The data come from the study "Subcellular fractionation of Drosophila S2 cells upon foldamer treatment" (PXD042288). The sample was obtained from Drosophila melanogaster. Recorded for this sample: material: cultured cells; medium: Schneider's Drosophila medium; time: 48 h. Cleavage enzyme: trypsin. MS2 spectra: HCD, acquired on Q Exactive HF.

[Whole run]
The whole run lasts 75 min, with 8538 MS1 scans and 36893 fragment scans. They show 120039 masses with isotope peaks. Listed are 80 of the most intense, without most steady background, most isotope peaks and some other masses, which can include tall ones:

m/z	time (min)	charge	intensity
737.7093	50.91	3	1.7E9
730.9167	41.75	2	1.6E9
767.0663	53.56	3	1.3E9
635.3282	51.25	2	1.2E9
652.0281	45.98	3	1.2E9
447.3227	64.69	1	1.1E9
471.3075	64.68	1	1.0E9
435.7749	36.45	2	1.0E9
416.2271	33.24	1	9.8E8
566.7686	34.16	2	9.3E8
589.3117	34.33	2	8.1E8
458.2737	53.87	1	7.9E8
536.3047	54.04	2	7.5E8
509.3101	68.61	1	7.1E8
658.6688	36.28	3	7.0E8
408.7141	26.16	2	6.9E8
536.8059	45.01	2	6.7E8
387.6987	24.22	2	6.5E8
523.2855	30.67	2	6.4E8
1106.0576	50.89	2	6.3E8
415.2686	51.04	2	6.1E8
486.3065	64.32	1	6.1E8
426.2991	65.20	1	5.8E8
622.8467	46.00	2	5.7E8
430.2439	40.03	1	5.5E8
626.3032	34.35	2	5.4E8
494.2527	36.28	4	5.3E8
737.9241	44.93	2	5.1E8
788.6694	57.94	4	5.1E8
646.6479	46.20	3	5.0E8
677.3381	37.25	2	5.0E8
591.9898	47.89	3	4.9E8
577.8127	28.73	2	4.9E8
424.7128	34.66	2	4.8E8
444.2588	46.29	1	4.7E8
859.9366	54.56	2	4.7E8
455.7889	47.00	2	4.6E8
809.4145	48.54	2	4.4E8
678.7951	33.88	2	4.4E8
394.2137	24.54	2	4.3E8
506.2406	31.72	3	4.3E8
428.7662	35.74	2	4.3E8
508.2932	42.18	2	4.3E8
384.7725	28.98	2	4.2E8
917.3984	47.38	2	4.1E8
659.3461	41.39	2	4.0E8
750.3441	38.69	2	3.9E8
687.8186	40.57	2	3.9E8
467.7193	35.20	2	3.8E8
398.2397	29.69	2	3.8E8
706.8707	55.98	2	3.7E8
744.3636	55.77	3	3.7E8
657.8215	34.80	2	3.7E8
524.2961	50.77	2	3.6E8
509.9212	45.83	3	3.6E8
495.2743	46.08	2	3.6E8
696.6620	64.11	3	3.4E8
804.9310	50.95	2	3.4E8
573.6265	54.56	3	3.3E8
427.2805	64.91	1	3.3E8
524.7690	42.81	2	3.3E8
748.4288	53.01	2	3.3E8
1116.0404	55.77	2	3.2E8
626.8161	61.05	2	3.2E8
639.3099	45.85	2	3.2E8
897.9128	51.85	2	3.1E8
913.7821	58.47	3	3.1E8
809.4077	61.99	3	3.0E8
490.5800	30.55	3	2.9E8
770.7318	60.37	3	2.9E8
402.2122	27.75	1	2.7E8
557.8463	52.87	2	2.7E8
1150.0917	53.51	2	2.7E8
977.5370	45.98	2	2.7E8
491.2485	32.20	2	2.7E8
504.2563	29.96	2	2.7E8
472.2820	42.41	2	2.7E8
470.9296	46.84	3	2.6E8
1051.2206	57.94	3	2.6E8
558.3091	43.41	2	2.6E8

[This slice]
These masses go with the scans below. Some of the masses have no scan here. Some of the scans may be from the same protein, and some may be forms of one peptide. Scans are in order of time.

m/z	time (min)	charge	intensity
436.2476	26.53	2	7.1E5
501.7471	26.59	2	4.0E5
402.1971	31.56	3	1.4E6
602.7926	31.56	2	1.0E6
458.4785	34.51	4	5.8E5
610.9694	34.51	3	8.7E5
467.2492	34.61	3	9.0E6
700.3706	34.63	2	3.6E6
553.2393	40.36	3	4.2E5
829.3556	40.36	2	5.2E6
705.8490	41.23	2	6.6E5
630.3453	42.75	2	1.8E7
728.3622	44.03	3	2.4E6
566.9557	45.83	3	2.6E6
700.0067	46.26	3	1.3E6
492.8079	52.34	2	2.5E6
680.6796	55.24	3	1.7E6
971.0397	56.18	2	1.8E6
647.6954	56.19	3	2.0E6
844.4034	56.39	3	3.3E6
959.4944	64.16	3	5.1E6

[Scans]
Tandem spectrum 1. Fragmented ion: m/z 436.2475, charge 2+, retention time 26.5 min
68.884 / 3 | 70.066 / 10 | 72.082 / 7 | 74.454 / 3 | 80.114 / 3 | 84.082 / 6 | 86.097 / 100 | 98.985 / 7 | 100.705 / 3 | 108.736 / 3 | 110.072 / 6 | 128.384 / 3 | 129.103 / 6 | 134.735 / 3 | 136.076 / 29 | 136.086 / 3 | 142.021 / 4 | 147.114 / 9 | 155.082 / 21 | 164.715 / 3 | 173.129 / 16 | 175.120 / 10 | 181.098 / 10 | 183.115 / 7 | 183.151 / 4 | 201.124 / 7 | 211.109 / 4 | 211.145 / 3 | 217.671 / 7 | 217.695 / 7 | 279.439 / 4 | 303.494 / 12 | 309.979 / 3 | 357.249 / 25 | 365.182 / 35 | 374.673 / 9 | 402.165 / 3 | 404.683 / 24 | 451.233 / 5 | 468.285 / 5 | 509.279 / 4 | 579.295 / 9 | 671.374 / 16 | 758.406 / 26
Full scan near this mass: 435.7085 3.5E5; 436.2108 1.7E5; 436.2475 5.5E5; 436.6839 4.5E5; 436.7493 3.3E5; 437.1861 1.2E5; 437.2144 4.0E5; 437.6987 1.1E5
Sequence: LSGEQPIK 0.65; alternatively anything else 0.35
Protein: Conserved oligomeric Golgi complex subunit 2 (Cog2, Q9VF78), if the peptide is right
Fragment annotation: P immonium at 70.066; K-NH3 immonium at 84.082; L/I immonium at 86.097; y1-H2O at 129.103; y1 at 147.114; a2 at 173.129; b2-H2O at 183.115; PI-CO internal at 183.151; b2 at 201.124; PI internal at 211.145; y3 at 357.249; SGEQ internal at 402.165; y4-NH3 at 468.285; y6 at 671.374; y7 at 758.406

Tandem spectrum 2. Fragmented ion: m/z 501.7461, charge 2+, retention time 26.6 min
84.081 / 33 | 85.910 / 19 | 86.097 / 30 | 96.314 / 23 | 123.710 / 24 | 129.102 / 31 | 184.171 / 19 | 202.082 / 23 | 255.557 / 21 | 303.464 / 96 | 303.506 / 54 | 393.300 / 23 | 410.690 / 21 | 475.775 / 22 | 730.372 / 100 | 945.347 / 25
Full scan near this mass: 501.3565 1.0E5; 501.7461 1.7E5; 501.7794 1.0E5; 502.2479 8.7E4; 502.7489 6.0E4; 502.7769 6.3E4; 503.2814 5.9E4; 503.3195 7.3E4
Sequence: NSAPESLER 0.60; alternatively anything else 0.40
Protein: Conserved oligomeric Golgi complex subunit 2 (Cog2, Q9VF78), if the peptide is right
Fragment annotation: L/I immonium at 86.097; b2 at 202.082; y6 at 730.372

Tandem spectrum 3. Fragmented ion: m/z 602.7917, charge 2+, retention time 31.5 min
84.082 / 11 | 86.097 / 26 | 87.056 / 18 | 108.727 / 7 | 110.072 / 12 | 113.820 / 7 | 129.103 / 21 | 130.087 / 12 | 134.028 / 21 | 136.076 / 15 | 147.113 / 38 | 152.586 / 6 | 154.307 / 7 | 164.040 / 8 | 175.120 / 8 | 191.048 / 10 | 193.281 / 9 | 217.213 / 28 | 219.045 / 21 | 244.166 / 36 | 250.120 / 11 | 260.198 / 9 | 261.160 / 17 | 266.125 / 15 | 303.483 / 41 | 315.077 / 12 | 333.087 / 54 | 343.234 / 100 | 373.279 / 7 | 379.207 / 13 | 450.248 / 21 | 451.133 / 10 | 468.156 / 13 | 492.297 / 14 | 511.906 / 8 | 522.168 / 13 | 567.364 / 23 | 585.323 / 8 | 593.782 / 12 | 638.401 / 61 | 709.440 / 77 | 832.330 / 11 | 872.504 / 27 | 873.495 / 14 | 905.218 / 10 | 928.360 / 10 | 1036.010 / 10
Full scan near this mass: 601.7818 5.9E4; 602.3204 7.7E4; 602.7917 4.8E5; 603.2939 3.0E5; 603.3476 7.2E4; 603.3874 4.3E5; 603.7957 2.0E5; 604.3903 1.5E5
Sequence: C[+58.0055]GNYAAGHIIK 0.90
Protein: Adenosine kinase (Adk2, Q86NZ5)
Fragment annotation: K-NH3 immonium at 84.082; L/I immonium at 86.097; N immonium at 87.056; H immonium at 110.072; y1-H2O at 129.103; y1-NH3 at 130.087; a1 at 134.028; Y immonium at 136.076; y1 at 147.113; a2 at 191.048; b2 at 219.045; y2 at 260.198; AGH internal at 266.125; b3-H2O at 315.077; b3 at 333.087; y3 at 373.279; y5 at 567.364; y6 at 638.401; y7 at 709.440; y8 at 872.504; b9-NH3 at 928.360

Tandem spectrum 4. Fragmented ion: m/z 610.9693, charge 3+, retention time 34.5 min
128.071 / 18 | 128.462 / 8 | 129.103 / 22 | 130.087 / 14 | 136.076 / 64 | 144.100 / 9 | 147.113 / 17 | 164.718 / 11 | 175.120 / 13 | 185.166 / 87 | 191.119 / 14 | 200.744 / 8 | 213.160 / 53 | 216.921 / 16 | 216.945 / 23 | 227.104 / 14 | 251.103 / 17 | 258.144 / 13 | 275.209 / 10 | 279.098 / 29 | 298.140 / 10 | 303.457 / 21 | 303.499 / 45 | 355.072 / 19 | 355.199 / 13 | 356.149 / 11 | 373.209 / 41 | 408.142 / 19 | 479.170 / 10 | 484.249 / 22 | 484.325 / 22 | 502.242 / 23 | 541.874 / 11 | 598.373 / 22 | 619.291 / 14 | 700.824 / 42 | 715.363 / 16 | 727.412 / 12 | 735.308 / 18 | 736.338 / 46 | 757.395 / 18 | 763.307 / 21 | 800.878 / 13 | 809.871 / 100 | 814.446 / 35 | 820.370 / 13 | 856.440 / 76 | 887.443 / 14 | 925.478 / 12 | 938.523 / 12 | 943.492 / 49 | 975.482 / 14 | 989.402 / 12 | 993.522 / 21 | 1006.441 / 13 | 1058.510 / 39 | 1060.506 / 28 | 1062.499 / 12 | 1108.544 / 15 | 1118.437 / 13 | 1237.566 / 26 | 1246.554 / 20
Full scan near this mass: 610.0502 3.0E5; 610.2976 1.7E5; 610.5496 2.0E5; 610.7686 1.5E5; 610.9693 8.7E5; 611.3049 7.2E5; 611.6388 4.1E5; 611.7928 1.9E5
Sequence: VLFAYEDHPEEKPEK 0.99
Protein: Signal peptide peptidase (spp, A7KX19)
Fragment annotation: y1-H2O at 129.103; y1-NH3 at 130.087; Y immonium at 136.076; y1 at 147.113; a2 at 185.166; b2 at 213.160; PE internal at 227.104; y2-H2O at 258.144; y3-H2O at 355.199; y3 at 373.209; YED internal at 408.142; y10++ at 619.291; y11++ at 700.824; y12++ at 736.338; y13-H2O++ at 800.878; y13++ at 809.871; y7 at 856.440; y8-H2O at 975.482; y9 at 1108.544; y10 at 1237.566

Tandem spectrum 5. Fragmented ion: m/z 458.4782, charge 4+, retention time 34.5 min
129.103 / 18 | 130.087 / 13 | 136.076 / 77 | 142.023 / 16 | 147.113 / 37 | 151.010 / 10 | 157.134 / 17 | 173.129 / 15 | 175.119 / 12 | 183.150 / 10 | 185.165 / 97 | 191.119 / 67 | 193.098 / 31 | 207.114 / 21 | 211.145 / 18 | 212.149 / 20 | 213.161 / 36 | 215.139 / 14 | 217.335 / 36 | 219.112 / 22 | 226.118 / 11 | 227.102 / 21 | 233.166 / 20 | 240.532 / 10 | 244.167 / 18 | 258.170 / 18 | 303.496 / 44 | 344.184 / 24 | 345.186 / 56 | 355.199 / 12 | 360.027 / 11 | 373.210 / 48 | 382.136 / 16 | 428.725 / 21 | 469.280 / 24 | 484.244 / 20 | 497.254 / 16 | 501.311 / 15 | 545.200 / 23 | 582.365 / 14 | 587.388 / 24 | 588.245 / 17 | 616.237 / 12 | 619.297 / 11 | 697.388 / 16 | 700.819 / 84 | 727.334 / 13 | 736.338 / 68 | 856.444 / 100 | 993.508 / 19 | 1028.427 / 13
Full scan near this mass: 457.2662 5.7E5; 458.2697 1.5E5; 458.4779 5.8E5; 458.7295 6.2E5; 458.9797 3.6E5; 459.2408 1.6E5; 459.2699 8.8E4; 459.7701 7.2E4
The same neutral mass as scan 4, at another charge and at about the same time. Recurring here: scan 4's b2, y1, y3, y7, y10++, y11++ and y12++.
Sequence: VLFAYEDHPEEKPEK 0.99
Protein: Signal peptide peptidase (spp, A7KX19)
Fragment annotation: y1-H2O at 129.103; y1-NH3 at 130.087; Y immonium at 136.076; y1 at 147.113; a2 at 185.165; FA-CO internal at 191.119; b2 at 213.161; FA internal at 219.112; PE internal at 227.102; y3-H2O at 355.199; y3 at 373.210; EDH internal at 382.136; y7++ at 428.725; PEEK internal at 484.244; y8++ at 497.254; y4 at 501.311; YEDH internal at 545.200; y10++ at 619.297; y11++ at 700.819; y12-H2O++ at 727.334; y12++ at 736.338; y7 at 856.444; y8 at 993.508

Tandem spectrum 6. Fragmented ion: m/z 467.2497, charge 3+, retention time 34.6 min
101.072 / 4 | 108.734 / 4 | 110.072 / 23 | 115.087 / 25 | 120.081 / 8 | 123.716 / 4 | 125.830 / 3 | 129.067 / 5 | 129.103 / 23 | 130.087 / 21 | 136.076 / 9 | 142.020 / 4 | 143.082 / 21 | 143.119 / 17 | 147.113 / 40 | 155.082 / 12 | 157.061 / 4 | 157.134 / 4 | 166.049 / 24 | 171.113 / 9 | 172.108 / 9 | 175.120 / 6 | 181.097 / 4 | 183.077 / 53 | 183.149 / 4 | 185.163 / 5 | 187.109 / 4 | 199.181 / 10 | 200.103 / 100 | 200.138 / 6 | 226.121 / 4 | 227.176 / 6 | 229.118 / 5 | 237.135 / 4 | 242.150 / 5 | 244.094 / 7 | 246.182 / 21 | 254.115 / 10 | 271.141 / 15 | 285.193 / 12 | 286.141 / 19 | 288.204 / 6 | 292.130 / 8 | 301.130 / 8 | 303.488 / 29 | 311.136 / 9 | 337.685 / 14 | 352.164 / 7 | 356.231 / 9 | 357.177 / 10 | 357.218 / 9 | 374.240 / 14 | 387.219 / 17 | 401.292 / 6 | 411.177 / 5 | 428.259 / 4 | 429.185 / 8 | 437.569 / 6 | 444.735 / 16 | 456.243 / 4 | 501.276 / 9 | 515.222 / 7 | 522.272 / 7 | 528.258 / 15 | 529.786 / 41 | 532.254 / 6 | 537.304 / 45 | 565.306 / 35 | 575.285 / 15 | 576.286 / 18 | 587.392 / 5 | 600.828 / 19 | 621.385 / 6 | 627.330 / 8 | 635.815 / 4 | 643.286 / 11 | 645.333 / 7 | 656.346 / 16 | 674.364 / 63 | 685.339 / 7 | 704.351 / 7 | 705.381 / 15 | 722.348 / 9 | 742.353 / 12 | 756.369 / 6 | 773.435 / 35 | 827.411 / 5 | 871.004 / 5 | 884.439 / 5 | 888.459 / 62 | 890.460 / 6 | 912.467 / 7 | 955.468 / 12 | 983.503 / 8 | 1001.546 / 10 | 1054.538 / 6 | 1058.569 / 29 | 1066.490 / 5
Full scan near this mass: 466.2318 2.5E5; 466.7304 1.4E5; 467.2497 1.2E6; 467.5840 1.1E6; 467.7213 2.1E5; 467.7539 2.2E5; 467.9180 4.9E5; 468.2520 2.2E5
Sequence: AQAAGLDVHYQVK 0.99
Protein: Adenosine kinase (Adk2, Q86NZ5)
Fragment annotation: Q immonium at 101.072; H immonium at 110.072; AA-CO internal at 115.087; AG internal at 129.067; y1-H2O at 129.103; y1-NH3 at 130.087; Y immonium at 136.076; AA internal at 143.082; GL-CO internal at 143.119; y1 at 147.113; GL internal at 171.113; a2 at 172.108; b2-NH3 at 183.077; b2 at 200.103; LD internal at 229.118; VH internal at 237.135; AGL internal at 242.150; y2 at 246.182; b3-NH3 at 254.115; b3 at 271.141; GLD internal at 286.141; YQ internal at 292.130; HY internal at 301.130; y5++ at 337.685; DVH internal at 352.164; y3-H2O at 356.231; AGLD internal at 357.177; y3-NH3 at 357.218; y3 at 374.240; y6++ at 387.219; y7++ at 444.735; y8++ at 501.276; DVHY internal at 515.222; VHYQ internal at 528.258; y9++ at 529.786; y4 at 537.304; y10++ at 565.306; y11++ at 600.828; y12-NH3++ at 656.346; y5 at 674.364; y6 at 773.435; y7 at 888.459; y8 at 1001.546; y9 at 1058.569

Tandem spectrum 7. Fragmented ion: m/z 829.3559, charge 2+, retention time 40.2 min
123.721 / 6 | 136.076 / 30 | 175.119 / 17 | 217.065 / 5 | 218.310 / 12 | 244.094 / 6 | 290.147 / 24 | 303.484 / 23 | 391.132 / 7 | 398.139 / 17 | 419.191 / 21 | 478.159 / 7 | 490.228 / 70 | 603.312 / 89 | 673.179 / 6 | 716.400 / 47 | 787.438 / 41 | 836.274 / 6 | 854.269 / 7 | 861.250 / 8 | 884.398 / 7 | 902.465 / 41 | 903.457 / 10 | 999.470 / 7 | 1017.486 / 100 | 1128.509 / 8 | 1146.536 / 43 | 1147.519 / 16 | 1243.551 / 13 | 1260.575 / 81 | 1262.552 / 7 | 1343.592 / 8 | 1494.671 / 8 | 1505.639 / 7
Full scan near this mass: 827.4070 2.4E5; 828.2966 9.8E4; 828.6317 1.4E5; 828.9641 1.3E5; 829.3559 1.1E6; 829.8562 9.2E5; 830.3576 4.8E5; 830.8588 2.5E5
Sequence: YSM(ox)NEDDAILAEDR 0.99
Protein: Adenosine kinase (Adk2, Q86NZ5)
Fragment annotation: Y immonium at 136.076; y1 at 175.119; NE internal at 244.094; y2 at 290.147; M(ox)NE internal at 391.132; b3 at 398.139; y3 at 419.191; SM(ox)NE internal at 478.159; y4 at 490.228; y5 at 603.312; y6 at 716.400; y7 at 787.438; y8 at 902.465; y9-H2O at 999.470; y9 at 1017.486; y10-H2O at 1128.509; y10 at 1146.536; y11-NH3 at 1243.551; y11 at 1260.575

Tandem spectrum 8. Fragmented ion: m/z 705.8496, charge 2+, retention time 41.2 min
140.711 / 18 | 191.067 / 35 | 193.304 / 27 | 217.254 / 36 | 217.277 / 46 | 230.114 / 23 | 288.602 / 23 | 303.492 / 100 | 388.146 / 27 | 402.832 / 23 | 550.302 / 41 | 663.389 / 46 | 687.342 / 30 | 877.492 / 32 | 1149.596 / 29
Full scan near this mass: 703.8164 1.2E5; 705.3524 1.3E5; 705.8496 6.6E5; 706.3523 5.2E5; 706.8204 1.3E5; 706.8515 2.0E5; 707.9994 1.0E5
Sequence: LAVHEIVDTNGAGD 0.90
Protein: Adenosine kinase (Adk2, Q86NZ5)
Fragment annotation: y2 at 191.067; DTNG internal at 388.146; b5 at 550.302; b6 at 663.389; b8 at 877.492; b11 at 1149.596

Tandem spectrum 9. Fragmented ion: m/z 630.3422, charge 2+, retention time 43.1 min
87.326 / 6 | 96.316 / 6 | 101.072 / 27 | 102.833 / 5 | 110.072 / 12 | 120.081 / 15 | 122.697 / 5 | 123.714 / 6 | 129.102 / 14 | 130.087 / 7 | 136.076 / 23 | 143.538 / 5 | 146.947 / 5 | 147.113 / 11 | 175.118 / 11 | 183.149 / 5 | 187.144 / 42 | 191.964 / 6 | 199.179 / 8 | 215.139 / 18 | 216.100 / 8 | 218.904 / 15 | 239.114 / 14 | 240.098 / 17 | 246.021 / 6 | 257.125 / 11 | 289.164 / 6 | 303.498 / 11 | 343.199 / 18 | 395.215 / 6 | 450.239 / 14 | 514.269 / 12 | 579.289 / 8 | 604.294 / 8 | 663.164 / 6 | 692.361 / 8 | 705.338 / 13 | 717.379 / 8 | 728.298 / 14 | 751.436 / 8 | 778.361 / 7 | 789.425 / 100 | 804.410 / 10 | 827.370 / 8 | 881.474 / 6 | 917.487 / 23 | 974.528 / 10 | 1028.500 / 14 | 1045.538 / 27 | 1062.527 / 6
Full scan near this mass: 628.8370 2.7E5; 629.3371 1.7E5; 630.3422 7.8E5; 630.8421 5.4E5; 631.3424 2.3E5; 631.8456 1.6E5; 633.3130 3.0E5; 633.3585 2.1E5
Sequence: TIQQPLEQFR 0.99
Protein: Conserved oligomeric Golgi complex subunit 2 (Cog2, Q9VF78)
Fragment annotation: Q immonium at 101.072; F immonium at 120.081; y1 at 175.118; a2 at 187.144; b2 at 215.139; QQ internal at 257.125; b3 at 343.199; y6++ at 395.215; y3 at 450.239; y8-H2O++ at 514.269; y4 at 579.289; y5 at 692.361; y6 at 789.425; y7 at 917.487; y8-NH3 at 1028.500; y8 at 1045.538

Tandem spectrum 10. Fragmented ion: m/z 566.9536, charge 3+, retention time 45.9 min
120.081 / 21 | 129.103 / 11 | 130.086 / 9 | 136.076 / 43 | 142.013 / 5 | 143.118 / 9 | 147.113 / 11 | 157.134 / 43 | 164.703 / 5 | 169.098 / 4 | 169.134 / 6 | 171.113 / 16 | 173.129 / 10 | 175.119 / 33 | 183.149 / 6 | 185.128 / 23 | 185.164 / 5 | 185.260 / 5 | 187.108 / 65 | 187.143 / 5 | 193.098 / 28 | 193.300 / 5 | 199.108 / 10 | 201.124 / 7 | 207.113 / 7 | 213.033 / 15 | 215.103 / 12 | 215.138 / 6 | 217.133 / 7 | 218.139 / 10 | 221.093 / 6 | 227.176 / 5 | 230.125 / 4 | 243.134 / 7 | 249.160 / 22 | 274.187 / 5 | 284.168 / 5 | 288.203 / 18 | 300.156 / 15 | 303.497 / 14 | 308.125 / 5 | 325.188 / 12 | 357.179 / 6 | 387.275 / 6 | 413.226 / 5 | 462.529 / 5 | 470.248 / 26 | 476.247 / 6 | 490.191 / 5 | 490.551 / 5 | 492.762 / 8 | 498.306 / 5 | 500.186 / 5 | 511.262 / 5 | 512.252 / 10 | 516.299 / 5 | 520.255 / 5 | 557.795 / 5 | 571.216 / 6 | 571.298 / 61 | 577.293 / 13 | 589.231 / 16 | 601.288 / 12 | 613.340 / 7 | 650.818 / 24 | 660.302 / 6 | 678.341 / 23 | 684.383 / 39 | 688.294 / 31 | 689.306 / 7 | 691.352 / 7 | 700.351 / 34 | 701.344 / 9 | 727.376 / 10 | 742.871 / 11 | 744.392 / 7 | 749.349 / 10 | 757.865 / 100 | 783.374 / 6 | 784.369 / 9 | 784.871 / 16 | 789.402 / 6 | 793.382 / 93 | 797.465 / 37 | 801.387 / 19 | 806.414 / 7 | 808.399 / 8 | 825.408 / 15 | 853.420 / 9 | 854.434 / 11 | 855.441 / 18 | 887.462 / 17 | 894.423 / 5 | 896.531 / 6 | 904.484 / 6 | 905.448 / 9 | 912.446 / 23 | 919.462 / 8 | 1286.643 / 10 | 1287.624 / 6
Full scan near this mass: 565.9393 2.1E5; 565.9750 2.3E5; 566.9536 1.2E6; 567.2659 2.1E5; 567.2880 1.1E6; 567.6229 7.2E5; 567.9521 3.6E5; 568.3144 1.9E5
Sequence: DVPTGTC[+58.0055]AVLITGTHR 0.90
Protein: Adenosine kinase (Adk2, Q86NZ5)
Fragment annotation: y1 at 175.119; a2 at 187.108; y3++ at 207.113; b2 at 215.103; PTGT internal at 357.179; y3 at 413.226; y4 at 470.248; y5 at 571.298; PTGTC[+58.0055]A internal at 589.231; y6 at 684.383; y7 at 797.465; y8 at 896.531; b13 at 1286.643

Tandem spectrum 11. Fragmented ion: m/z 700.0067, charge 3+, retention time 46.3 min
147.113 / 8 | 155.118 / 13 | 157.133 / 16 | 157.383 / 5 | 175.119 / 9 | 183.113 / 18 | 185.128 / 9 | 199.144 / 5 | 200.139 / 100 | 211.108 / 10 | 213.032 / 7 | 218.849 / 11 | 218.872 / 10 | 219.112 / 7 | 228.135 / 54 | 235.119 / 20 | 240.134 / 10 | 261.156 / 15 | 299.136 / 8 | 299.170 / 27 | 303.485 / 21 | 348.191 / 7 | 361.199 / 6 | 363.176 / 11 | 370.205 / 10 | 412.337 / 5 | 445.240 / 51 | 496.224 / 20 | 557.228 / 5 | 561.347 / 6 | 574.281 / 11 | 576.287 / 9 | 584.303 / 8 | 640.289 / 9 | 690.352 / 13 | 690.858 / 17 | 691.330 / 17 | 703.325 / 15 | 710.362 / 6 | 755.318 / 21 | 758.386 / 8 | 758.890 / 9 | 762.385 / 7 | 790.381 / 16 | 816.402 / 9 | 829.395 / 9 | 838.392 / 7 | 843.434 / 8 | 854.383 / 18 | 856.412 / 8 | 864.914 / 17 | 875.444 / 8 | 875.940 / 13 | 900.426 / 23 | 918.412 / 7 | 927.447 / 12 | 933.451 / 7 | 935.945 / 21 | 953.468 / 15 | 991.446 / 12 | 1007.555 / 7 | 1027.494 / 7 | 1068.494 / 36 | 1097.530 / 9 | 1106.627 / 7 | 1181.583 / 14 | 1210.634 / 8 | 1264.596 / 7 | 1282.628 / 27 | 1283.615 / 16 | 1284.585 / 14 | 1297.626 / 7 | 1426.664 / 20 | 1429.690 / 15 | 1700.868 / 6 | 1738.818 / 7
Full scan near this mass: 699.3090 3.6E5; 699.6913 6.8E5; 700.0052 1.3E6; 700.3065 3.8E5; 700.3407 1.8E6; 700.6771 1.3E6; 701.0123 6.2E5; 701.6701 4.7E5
Sequence: NLAAANNFTIDHLEEPSNK 0.90
Protein: Adenosine kinase (Adk2, Q86NZ5)
Fragment annotation: y1 at 147.113; LA-CO internal at 157.133; LA internal at 185.128; a2 at 200.139; b2-NH3 at 211.108; b2 at 228.135; y2 at 261.156; PSN internal at 299.136; b3 at 299.170; y3 at 348.191; b4 at 370.205; y4 at 445.240; y5 at 574.281; y6 at 703.325; b8 at 816.402; y14++ at 829.395; y15-NH3++ at 856.412; y15++ at 864.914; b16++ at 875.940; y16++ at 900.426; y17-NH3++ at 927.447; y17++ at 935.945; y8 at 953.468; y9 at 1068.494; y10 at 1181.583; b12-H2O at 1264.596; b12 at 1282.628; y12 at 1429.690

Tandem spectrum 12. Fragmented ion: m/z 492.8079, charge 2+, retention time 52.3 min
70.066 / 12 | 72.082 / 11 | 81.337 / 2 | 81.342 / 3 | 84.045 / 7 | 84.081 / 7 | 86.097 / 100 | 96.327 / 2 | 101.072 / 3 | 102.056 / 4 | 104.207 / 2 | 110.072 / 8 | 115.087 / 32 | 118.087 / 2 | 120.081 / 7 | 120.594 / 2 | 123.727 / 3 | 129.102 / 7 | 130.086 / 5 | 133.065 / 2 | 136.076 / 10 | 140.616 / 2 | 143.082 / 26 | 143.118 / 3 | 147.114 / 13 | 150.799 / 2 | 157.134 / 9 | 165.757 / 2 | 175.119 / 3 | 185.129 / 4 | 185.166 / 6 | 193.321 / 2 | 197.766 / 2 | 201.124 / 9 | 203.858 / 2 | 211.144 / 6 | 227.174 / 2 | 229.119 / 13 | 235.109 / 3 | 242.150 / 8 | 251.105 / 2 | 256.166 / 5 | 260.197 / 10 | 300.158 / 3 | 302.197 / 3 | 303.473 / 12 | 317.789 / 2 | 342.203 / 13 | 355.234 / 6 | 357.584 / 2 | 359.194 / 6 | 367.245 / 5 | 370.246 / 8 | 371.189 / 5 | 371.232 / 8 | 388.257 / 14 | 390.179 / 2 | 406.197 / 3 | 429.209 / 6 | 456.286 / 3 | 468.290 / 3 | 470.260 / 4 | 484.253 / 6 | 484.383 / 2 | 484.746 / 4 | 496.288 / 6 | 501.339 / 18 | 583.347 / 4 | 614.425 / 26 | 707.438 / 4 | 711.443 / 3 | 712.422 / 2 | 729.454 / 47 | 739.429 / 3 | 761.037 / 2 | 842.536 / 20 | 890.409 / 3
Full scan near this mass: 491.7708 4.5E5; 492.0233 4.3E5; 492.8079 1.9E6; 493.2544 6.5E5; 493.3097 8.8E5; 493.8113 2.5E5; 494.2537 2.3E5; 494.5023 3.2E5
Sequence: AALDLIQLK 0.99
Protein: Conserved oligomeric Golgi complex subunit 2 (Cog2, Q9VF78)
Fragment annotation: Q-NH3 immonium at 84.045; K-NH3 immonium at 84.081; L/I immonium at 86.097; Q immonium at 101.072; a2 at 115.087; y1-H2O at 129.102; y1-NH3 at 130.086; b2 at 143.082; y1 at 147.114; AL-CO internal at 157.134; AL internal at 185.129; LD-CO internal at 201.124; LI internal at 227.174; LD internal at 229.119; IQ internal at 242.150; b3 at 256.166; y2 at 260.197; ALD internal at 300.158; LDL internal at 342.203; LIQ internal at 355.234; y3-H2O at 370.246; b4 at 371.189; y3-NH3 at 371.232; y3 at 388.257; DLIQ internal at 470.260; y4 at 501.339; y5 at 614.425; y6-H2O at 711.443; y6-NH3 at 712.422; y6 at 729.454; y7 at 842.536

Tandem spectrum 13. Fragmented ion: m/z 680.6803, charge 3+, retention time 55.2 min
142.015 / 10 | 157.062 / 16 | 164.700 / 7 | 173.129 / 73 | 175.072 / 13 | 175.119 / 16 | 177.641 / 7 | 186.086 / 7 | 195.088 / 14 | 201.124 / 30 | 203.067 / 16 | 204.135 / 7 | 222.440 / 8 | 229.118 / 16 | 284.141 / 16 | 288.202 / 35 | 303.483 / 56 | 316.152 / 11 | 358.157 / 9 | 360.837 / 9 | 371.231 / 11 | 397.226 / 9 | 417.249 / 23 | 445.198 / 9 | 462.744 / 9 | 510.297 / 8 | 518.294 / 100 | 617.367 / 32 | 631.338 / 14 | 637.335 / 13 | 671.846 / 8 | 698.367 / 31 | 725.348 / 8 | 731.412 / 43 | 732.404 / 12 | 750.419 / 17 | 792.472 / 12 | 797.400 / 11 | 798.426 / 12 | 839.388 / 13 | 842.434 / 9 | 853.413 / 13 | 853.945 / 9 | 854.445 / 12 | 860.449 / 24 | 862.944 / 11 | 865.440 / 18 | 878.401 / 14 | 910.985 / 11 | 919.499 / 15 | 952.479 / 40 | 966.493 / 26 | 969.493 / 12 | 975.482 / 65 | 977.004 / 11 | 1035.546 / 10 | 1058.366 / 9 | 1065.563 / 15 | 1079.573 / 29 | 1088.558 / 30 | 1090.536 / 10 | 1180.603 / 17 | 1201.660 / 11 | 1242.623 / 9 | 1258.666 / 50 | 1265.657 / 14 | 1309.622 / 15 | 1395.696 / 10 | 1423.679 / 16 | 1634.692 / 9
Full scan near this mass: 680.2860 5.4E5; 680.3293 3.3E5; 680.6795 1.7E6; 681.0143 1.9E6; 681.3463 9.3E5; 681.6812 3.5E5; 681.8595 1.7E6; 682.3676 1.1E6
Sequence: SDIESIHGLIDENVTELR 0.99
Protein: Conserved oligomeric Golgi complex subunit 2 (Cog2, Q9VF78)
Fragment annotation: SI-CO internal at 173.129; a2 at 175.072; y1 at 175.119; HG internal at 195.088; SI internal at 201.124; b2 at 203.067; DI internal at 229.118; y2 at 288.202; b3 at 316.152; y3 at 417.249; b4 at 445.198; y4 at 518.294; y5 at 617.367; y12++ at 698.367; y6 at 731.412; y14++ at 798.426; b8 at 839.388; y7-H2O at 842.434; y15-H2O++ at 853.945; y15-NH3++ at 854.445; y7 at 860.449; y15++ at 862.944; y16-NH3++ at 910.985; y16++ at 919.499; b9 at 952.479; y8 at 975.482; y17++ at 977.004; b10 at 1065.563; y9 at 1088.558; b11 at 1180.603; y10 at 1201.660; y11 at 1258.666; b12 at 1309.622; b13 at 1423.679

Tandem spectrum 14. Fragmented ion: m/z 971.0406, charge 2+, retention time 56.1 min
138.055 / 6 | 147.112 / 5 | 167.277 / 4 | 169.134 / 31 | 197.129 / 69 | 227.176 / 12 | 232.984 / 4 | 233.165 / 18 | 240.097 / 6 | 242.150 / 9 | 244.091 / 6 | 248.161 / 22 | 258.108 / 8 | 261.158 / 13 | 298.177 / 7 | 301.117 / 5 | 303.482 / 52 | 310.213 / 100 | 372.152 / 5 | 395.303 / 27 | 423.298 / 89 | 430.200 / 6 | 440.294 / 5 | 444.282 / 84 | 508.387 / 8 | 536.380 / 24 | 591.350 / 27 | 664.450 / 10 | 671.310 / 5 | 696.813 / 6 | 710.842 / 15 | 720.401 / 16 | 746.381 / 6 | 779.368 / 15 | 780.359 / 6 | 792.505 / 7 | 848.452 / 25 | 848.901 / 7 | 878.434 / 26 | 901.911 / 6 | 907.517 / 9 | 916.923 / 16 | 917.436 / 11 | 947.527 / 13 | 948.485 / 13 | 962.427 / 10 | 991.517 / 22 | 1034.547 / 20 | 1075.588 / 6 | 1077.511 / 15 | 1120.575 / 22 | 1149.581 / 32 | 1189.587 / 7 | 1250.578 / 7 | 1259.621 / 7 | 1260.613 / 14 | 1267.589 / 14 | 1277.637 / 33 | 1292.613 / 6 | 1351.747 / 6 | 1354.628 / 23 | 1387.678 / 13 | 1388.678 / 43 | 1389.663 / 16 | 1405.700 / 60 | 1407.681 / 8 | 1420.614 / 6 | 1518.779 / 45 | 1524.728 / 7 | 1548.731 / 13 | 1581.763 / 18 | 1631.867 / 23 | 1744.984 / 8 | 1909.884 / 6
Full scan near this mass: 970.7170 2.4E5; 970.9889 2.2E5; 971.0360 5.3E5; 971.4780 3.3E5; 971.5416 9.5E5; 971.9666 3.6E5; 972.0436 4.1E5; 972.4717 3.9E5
Sequence: PVLLIQQDSVQEFPVTK 0.99
Protein: Adenosine kinase (Adk2, Q86NZ5)
Fragment annotation: y1 at 147.112; a2 at 169.134; b2 at 197.129; LL internal at 227.176; QE-H2O internal at 240.097; IQ internal at 242.150; QD internal at 244.091; y2 at 248.161; QE internal at 258.108; PVT internal at 298.177; b3 at 310.213; QQD internal at 372.152; a4 at 395.303; b4 at 423.298; y4 at 444.282; a5 at 508.387; b5 at 536.380; y5 at 591.350; b6 at 664.450; y6 at 720.401; b7 at 792.505; y7 at 848.452; b8 at 907.517; y8 at 947.527; y9 at 1034.547; y10 at 1149.581; y11-H2O at 1259.621; y11-NH3 at 1260.613; y11 at 1277.637; y12-H2O at 1387.678; y12-NH3 at 1388.678; y12 at 1405.700; y13 at 1518.779; y14 at 1631.867

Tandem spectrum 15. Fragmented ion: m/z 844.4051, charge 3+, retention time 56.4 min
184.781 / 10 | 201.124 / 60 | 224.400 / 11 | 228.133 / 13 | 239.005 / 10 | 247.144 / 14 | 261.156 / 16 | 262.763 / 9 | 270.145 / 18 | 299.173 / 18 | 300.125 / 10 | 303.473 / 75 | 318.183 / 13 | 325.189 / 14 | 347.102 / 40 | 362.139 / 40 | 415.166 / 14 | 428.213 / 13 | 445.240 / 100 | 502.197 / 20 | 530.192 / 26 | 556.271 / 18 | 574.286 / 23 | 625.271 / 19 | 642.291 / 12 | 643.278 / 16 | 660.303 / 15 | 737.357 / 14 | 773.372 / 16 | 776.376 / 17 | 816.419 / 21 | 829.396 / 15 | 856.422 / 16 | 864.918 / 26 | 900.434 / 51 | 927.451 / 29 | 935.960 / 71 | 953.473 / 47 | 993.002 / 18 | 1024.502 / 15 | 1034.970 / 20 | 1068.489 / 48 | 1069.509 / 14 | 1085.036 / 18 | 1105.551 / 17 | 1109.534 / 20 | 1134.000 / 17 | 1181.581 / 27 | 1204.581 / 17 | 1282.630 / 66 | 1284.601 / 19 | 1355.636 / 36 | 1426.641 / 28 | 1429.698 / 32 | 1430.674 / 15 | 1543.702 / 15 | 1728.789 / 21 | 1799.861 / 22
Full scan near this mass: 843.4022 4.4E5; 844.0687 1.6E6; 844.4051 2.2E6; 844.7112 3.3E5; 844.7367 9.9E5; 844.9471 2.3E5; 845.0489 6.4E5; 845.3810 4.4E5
Sequence: SLC[+58.0055]ANLAAANNFTIDHLEEPSNK with an M+1 precursor 0.90
Protein: Adenosine kinase (Adk2, Q86NZ5)
Fragment annotation: b2 at 201.124; NL internal at 228.133; y2 at 261.156; ANL internal at 299.173; C[+58.0055]AN internal at 347.102; b3 at 362.139; b4-H2O at 415.166; y4-NH3 at 428.213; y4 at 445.240; b5-NH3 at 530.192; y5-H2O at 556.271; y5 at 574.286; b6-H2O at 642.291; b6-NH3 at 643.278; b6 at 660.303; y7 at 816.419; y14++ at 829.396; y15++ at 864.918; y16++ at 900.434; y17++ at 935.960; y8 at 953.473; b19-NH3++ at 1034.970; y9 at 1068.489; y20++ at 1085.036; y10 at 1181.581; y11 at 1282.630; y12 at 1429.698; y16 at 1799.861

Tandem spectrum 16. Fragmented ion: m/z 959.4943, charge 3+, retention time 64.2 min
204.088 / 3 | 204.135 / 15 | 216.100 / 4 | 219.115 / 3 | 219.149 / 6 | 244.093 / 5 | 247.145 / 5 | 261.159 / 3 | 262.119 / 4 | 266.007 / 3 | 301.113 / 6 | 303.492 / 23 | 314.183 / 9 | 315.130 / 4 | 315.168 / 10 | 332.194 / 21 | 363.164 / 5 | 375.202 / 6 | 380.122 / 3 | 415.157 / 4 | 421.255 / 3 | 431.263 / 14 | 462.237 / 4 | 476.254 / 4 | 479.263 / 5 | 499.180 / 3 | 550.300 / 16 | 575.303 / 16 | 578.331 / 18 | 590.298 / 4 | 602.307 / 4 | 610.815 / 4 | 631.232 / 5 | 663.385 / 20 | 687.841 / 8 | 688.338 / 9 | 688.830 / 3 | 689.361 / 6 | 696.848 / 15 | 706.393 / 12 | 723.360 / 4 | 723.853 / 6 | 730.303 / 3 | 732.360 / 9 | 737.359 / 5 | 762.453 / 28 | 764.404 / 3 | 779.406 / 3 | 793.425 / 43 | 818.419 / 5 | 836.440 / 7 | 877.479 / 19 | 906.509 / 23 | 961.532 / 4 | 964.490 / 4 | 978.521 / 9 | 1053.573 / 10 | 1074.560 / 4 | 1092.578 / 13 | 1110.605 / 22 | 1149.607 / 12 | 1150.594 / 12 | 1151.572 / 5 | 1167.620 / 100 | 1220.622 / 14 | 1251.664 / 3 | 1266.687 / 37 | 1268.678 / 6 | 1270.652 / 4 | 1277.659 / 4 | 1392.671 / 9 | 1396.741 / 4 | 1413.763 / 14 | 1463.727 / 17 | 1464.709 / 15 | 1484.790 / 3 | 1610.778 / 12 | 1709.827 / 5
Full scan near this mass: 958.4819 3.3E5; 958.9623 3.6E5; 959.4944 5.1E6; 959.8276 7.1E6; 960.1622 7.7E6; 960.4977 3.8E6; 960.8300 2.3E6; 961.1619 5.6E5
Relative to scan 8, this peptide measures about 1465.78 Da heavier. Recurring here: that scan's b5, b6, b8 and b11.
Sequence: LAVHEIVDTNGAGDAFVGGFLSQFVQGK 0.99
Protein: Adenosine kinase (Adk2, Q86NZ5)
Fragment annotation: y2 at 204.135; TN internal at 216.100; AF internal at 219.115; FV-CO internal at 219.149; AGD internal at 244.093; FV internal at 247.145; FL internal at 261.159; GGF internal at 262.119; GAGD internal at 301.113; y3-H2O at 314.183; AGDA internal at 315.130; y3-NH3 at 315.168; y3 at 332.194; SQF internal at 363.164; QFV internal at 375.202; b4 at 421.255; y4 at 431.263; SQFV internal at 462.237; FLSQ internal at 476.254; VHEI internal at 479.263; b5 at 550.300; b11++ at 575.303; y5 at 578.331; b12-NH3++ at 602.307; b12++ at 610.815; b6 at 663.385; b14-H2O++ at 687.841; b14-NH3++ at 688.338; y6-NH3 at 689.361; b14++ at 696.848; y6 at 706.393; b15-H2O++ at 723.360; b15-NH3++ at 723.853; b15++ at 732.360; b7 at 762.453; y7 at 793.425; b8 at 877.479; y8 at 906.509; b9 at 978.521; y9 at 1053.573; b10-H2O at 1074.560; b10 at 1092.578; y10 at 1110.605; b11 at 1149.607; y11-NH3 at 1150.594; y11 at 1167.620; b12 at 1220.622; y12 at 1266.687; b13 at 1277.659; b14 at 1392.671; y13-NH3 at 1396.741; y13 at 1413.763; b15 at 1463.727; y14 at 1484.790; b16 at 1610.778; b17 at 1709.827

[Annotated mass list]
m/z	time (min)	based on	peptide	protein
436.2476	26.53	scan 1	LSGEQPIK (uncertain)	Cog2, if the peptide is right
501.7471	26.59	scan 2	NSAPESLER (uncertain)	Cog2, if the peptide is right
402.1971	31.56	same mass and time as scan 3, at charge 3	C[+58.0055]GNYAAGHIIK	Adk2
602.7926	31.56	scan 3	C[+58.0055]GNYAAGHIIK	Adk2
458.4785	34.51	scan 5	VLFAYEDHPEEKPEK	spp
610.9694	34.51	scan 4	VLFAYEDHPEEKPEK	spp
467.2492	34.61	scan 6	AQAAGLDVHYQVK	Adk2
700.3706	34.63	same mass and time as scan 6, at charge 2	AQAAGLDVHYQVK	Adk2
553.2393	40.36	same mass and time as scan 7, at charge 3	YSM(ox)NEDDAILAEDR	Adk2
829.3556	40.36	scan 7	YSM(ox)NEDDAILAEDR	Adk2
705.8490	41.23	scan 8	LAVHEIVDTNGAGD	Adk2
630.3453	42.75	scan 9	TIQQPLEQFR	Cog2
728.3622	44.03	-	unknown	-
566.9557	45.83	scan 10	DVPTGTC[+58.0055]AVLITGTHR	Adk2
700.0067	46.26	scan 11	NLAAANNFTIDHLEEPSNK	Adk2
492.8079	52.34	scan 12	AALDLIQLK	Cog2
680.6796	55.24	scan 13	SDIESIHGLIDENVTELR	Cog2
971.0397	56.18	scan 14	PVLLIQQDSVQEFPVTK	Adk2
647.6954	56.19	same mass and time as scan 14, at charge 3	PVLLIQQDSVQEFPVTK	Adk2
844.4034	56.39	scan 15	SLC[+58.0055]ANLAAANNFTIDHLEEPSNK with an M+1 precursor	Adk2
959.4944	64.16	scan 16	LAVHEIVDTNGAGDAFVGGFLSQFVQGK	Adk2

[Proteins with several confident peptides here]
- Scans 3, 6, 7, 8, 10, 11, 14, 15 and 16: 9 peptides of Adenosine kinase (Adk2, Q86NZ5). These scans cover residues 35-48, 106-118, 120-158, 272-316 and 324-334 of its 348 residues.
- Scans 9, 12 and 13: 3 peptides of Conserved oligomeric Golgi complex subunit 2 (Cog2, Q9VF78). These scans cover residues 94-121 and 172-180 of its 710 residues. Scans 1 and 2 may belong here too.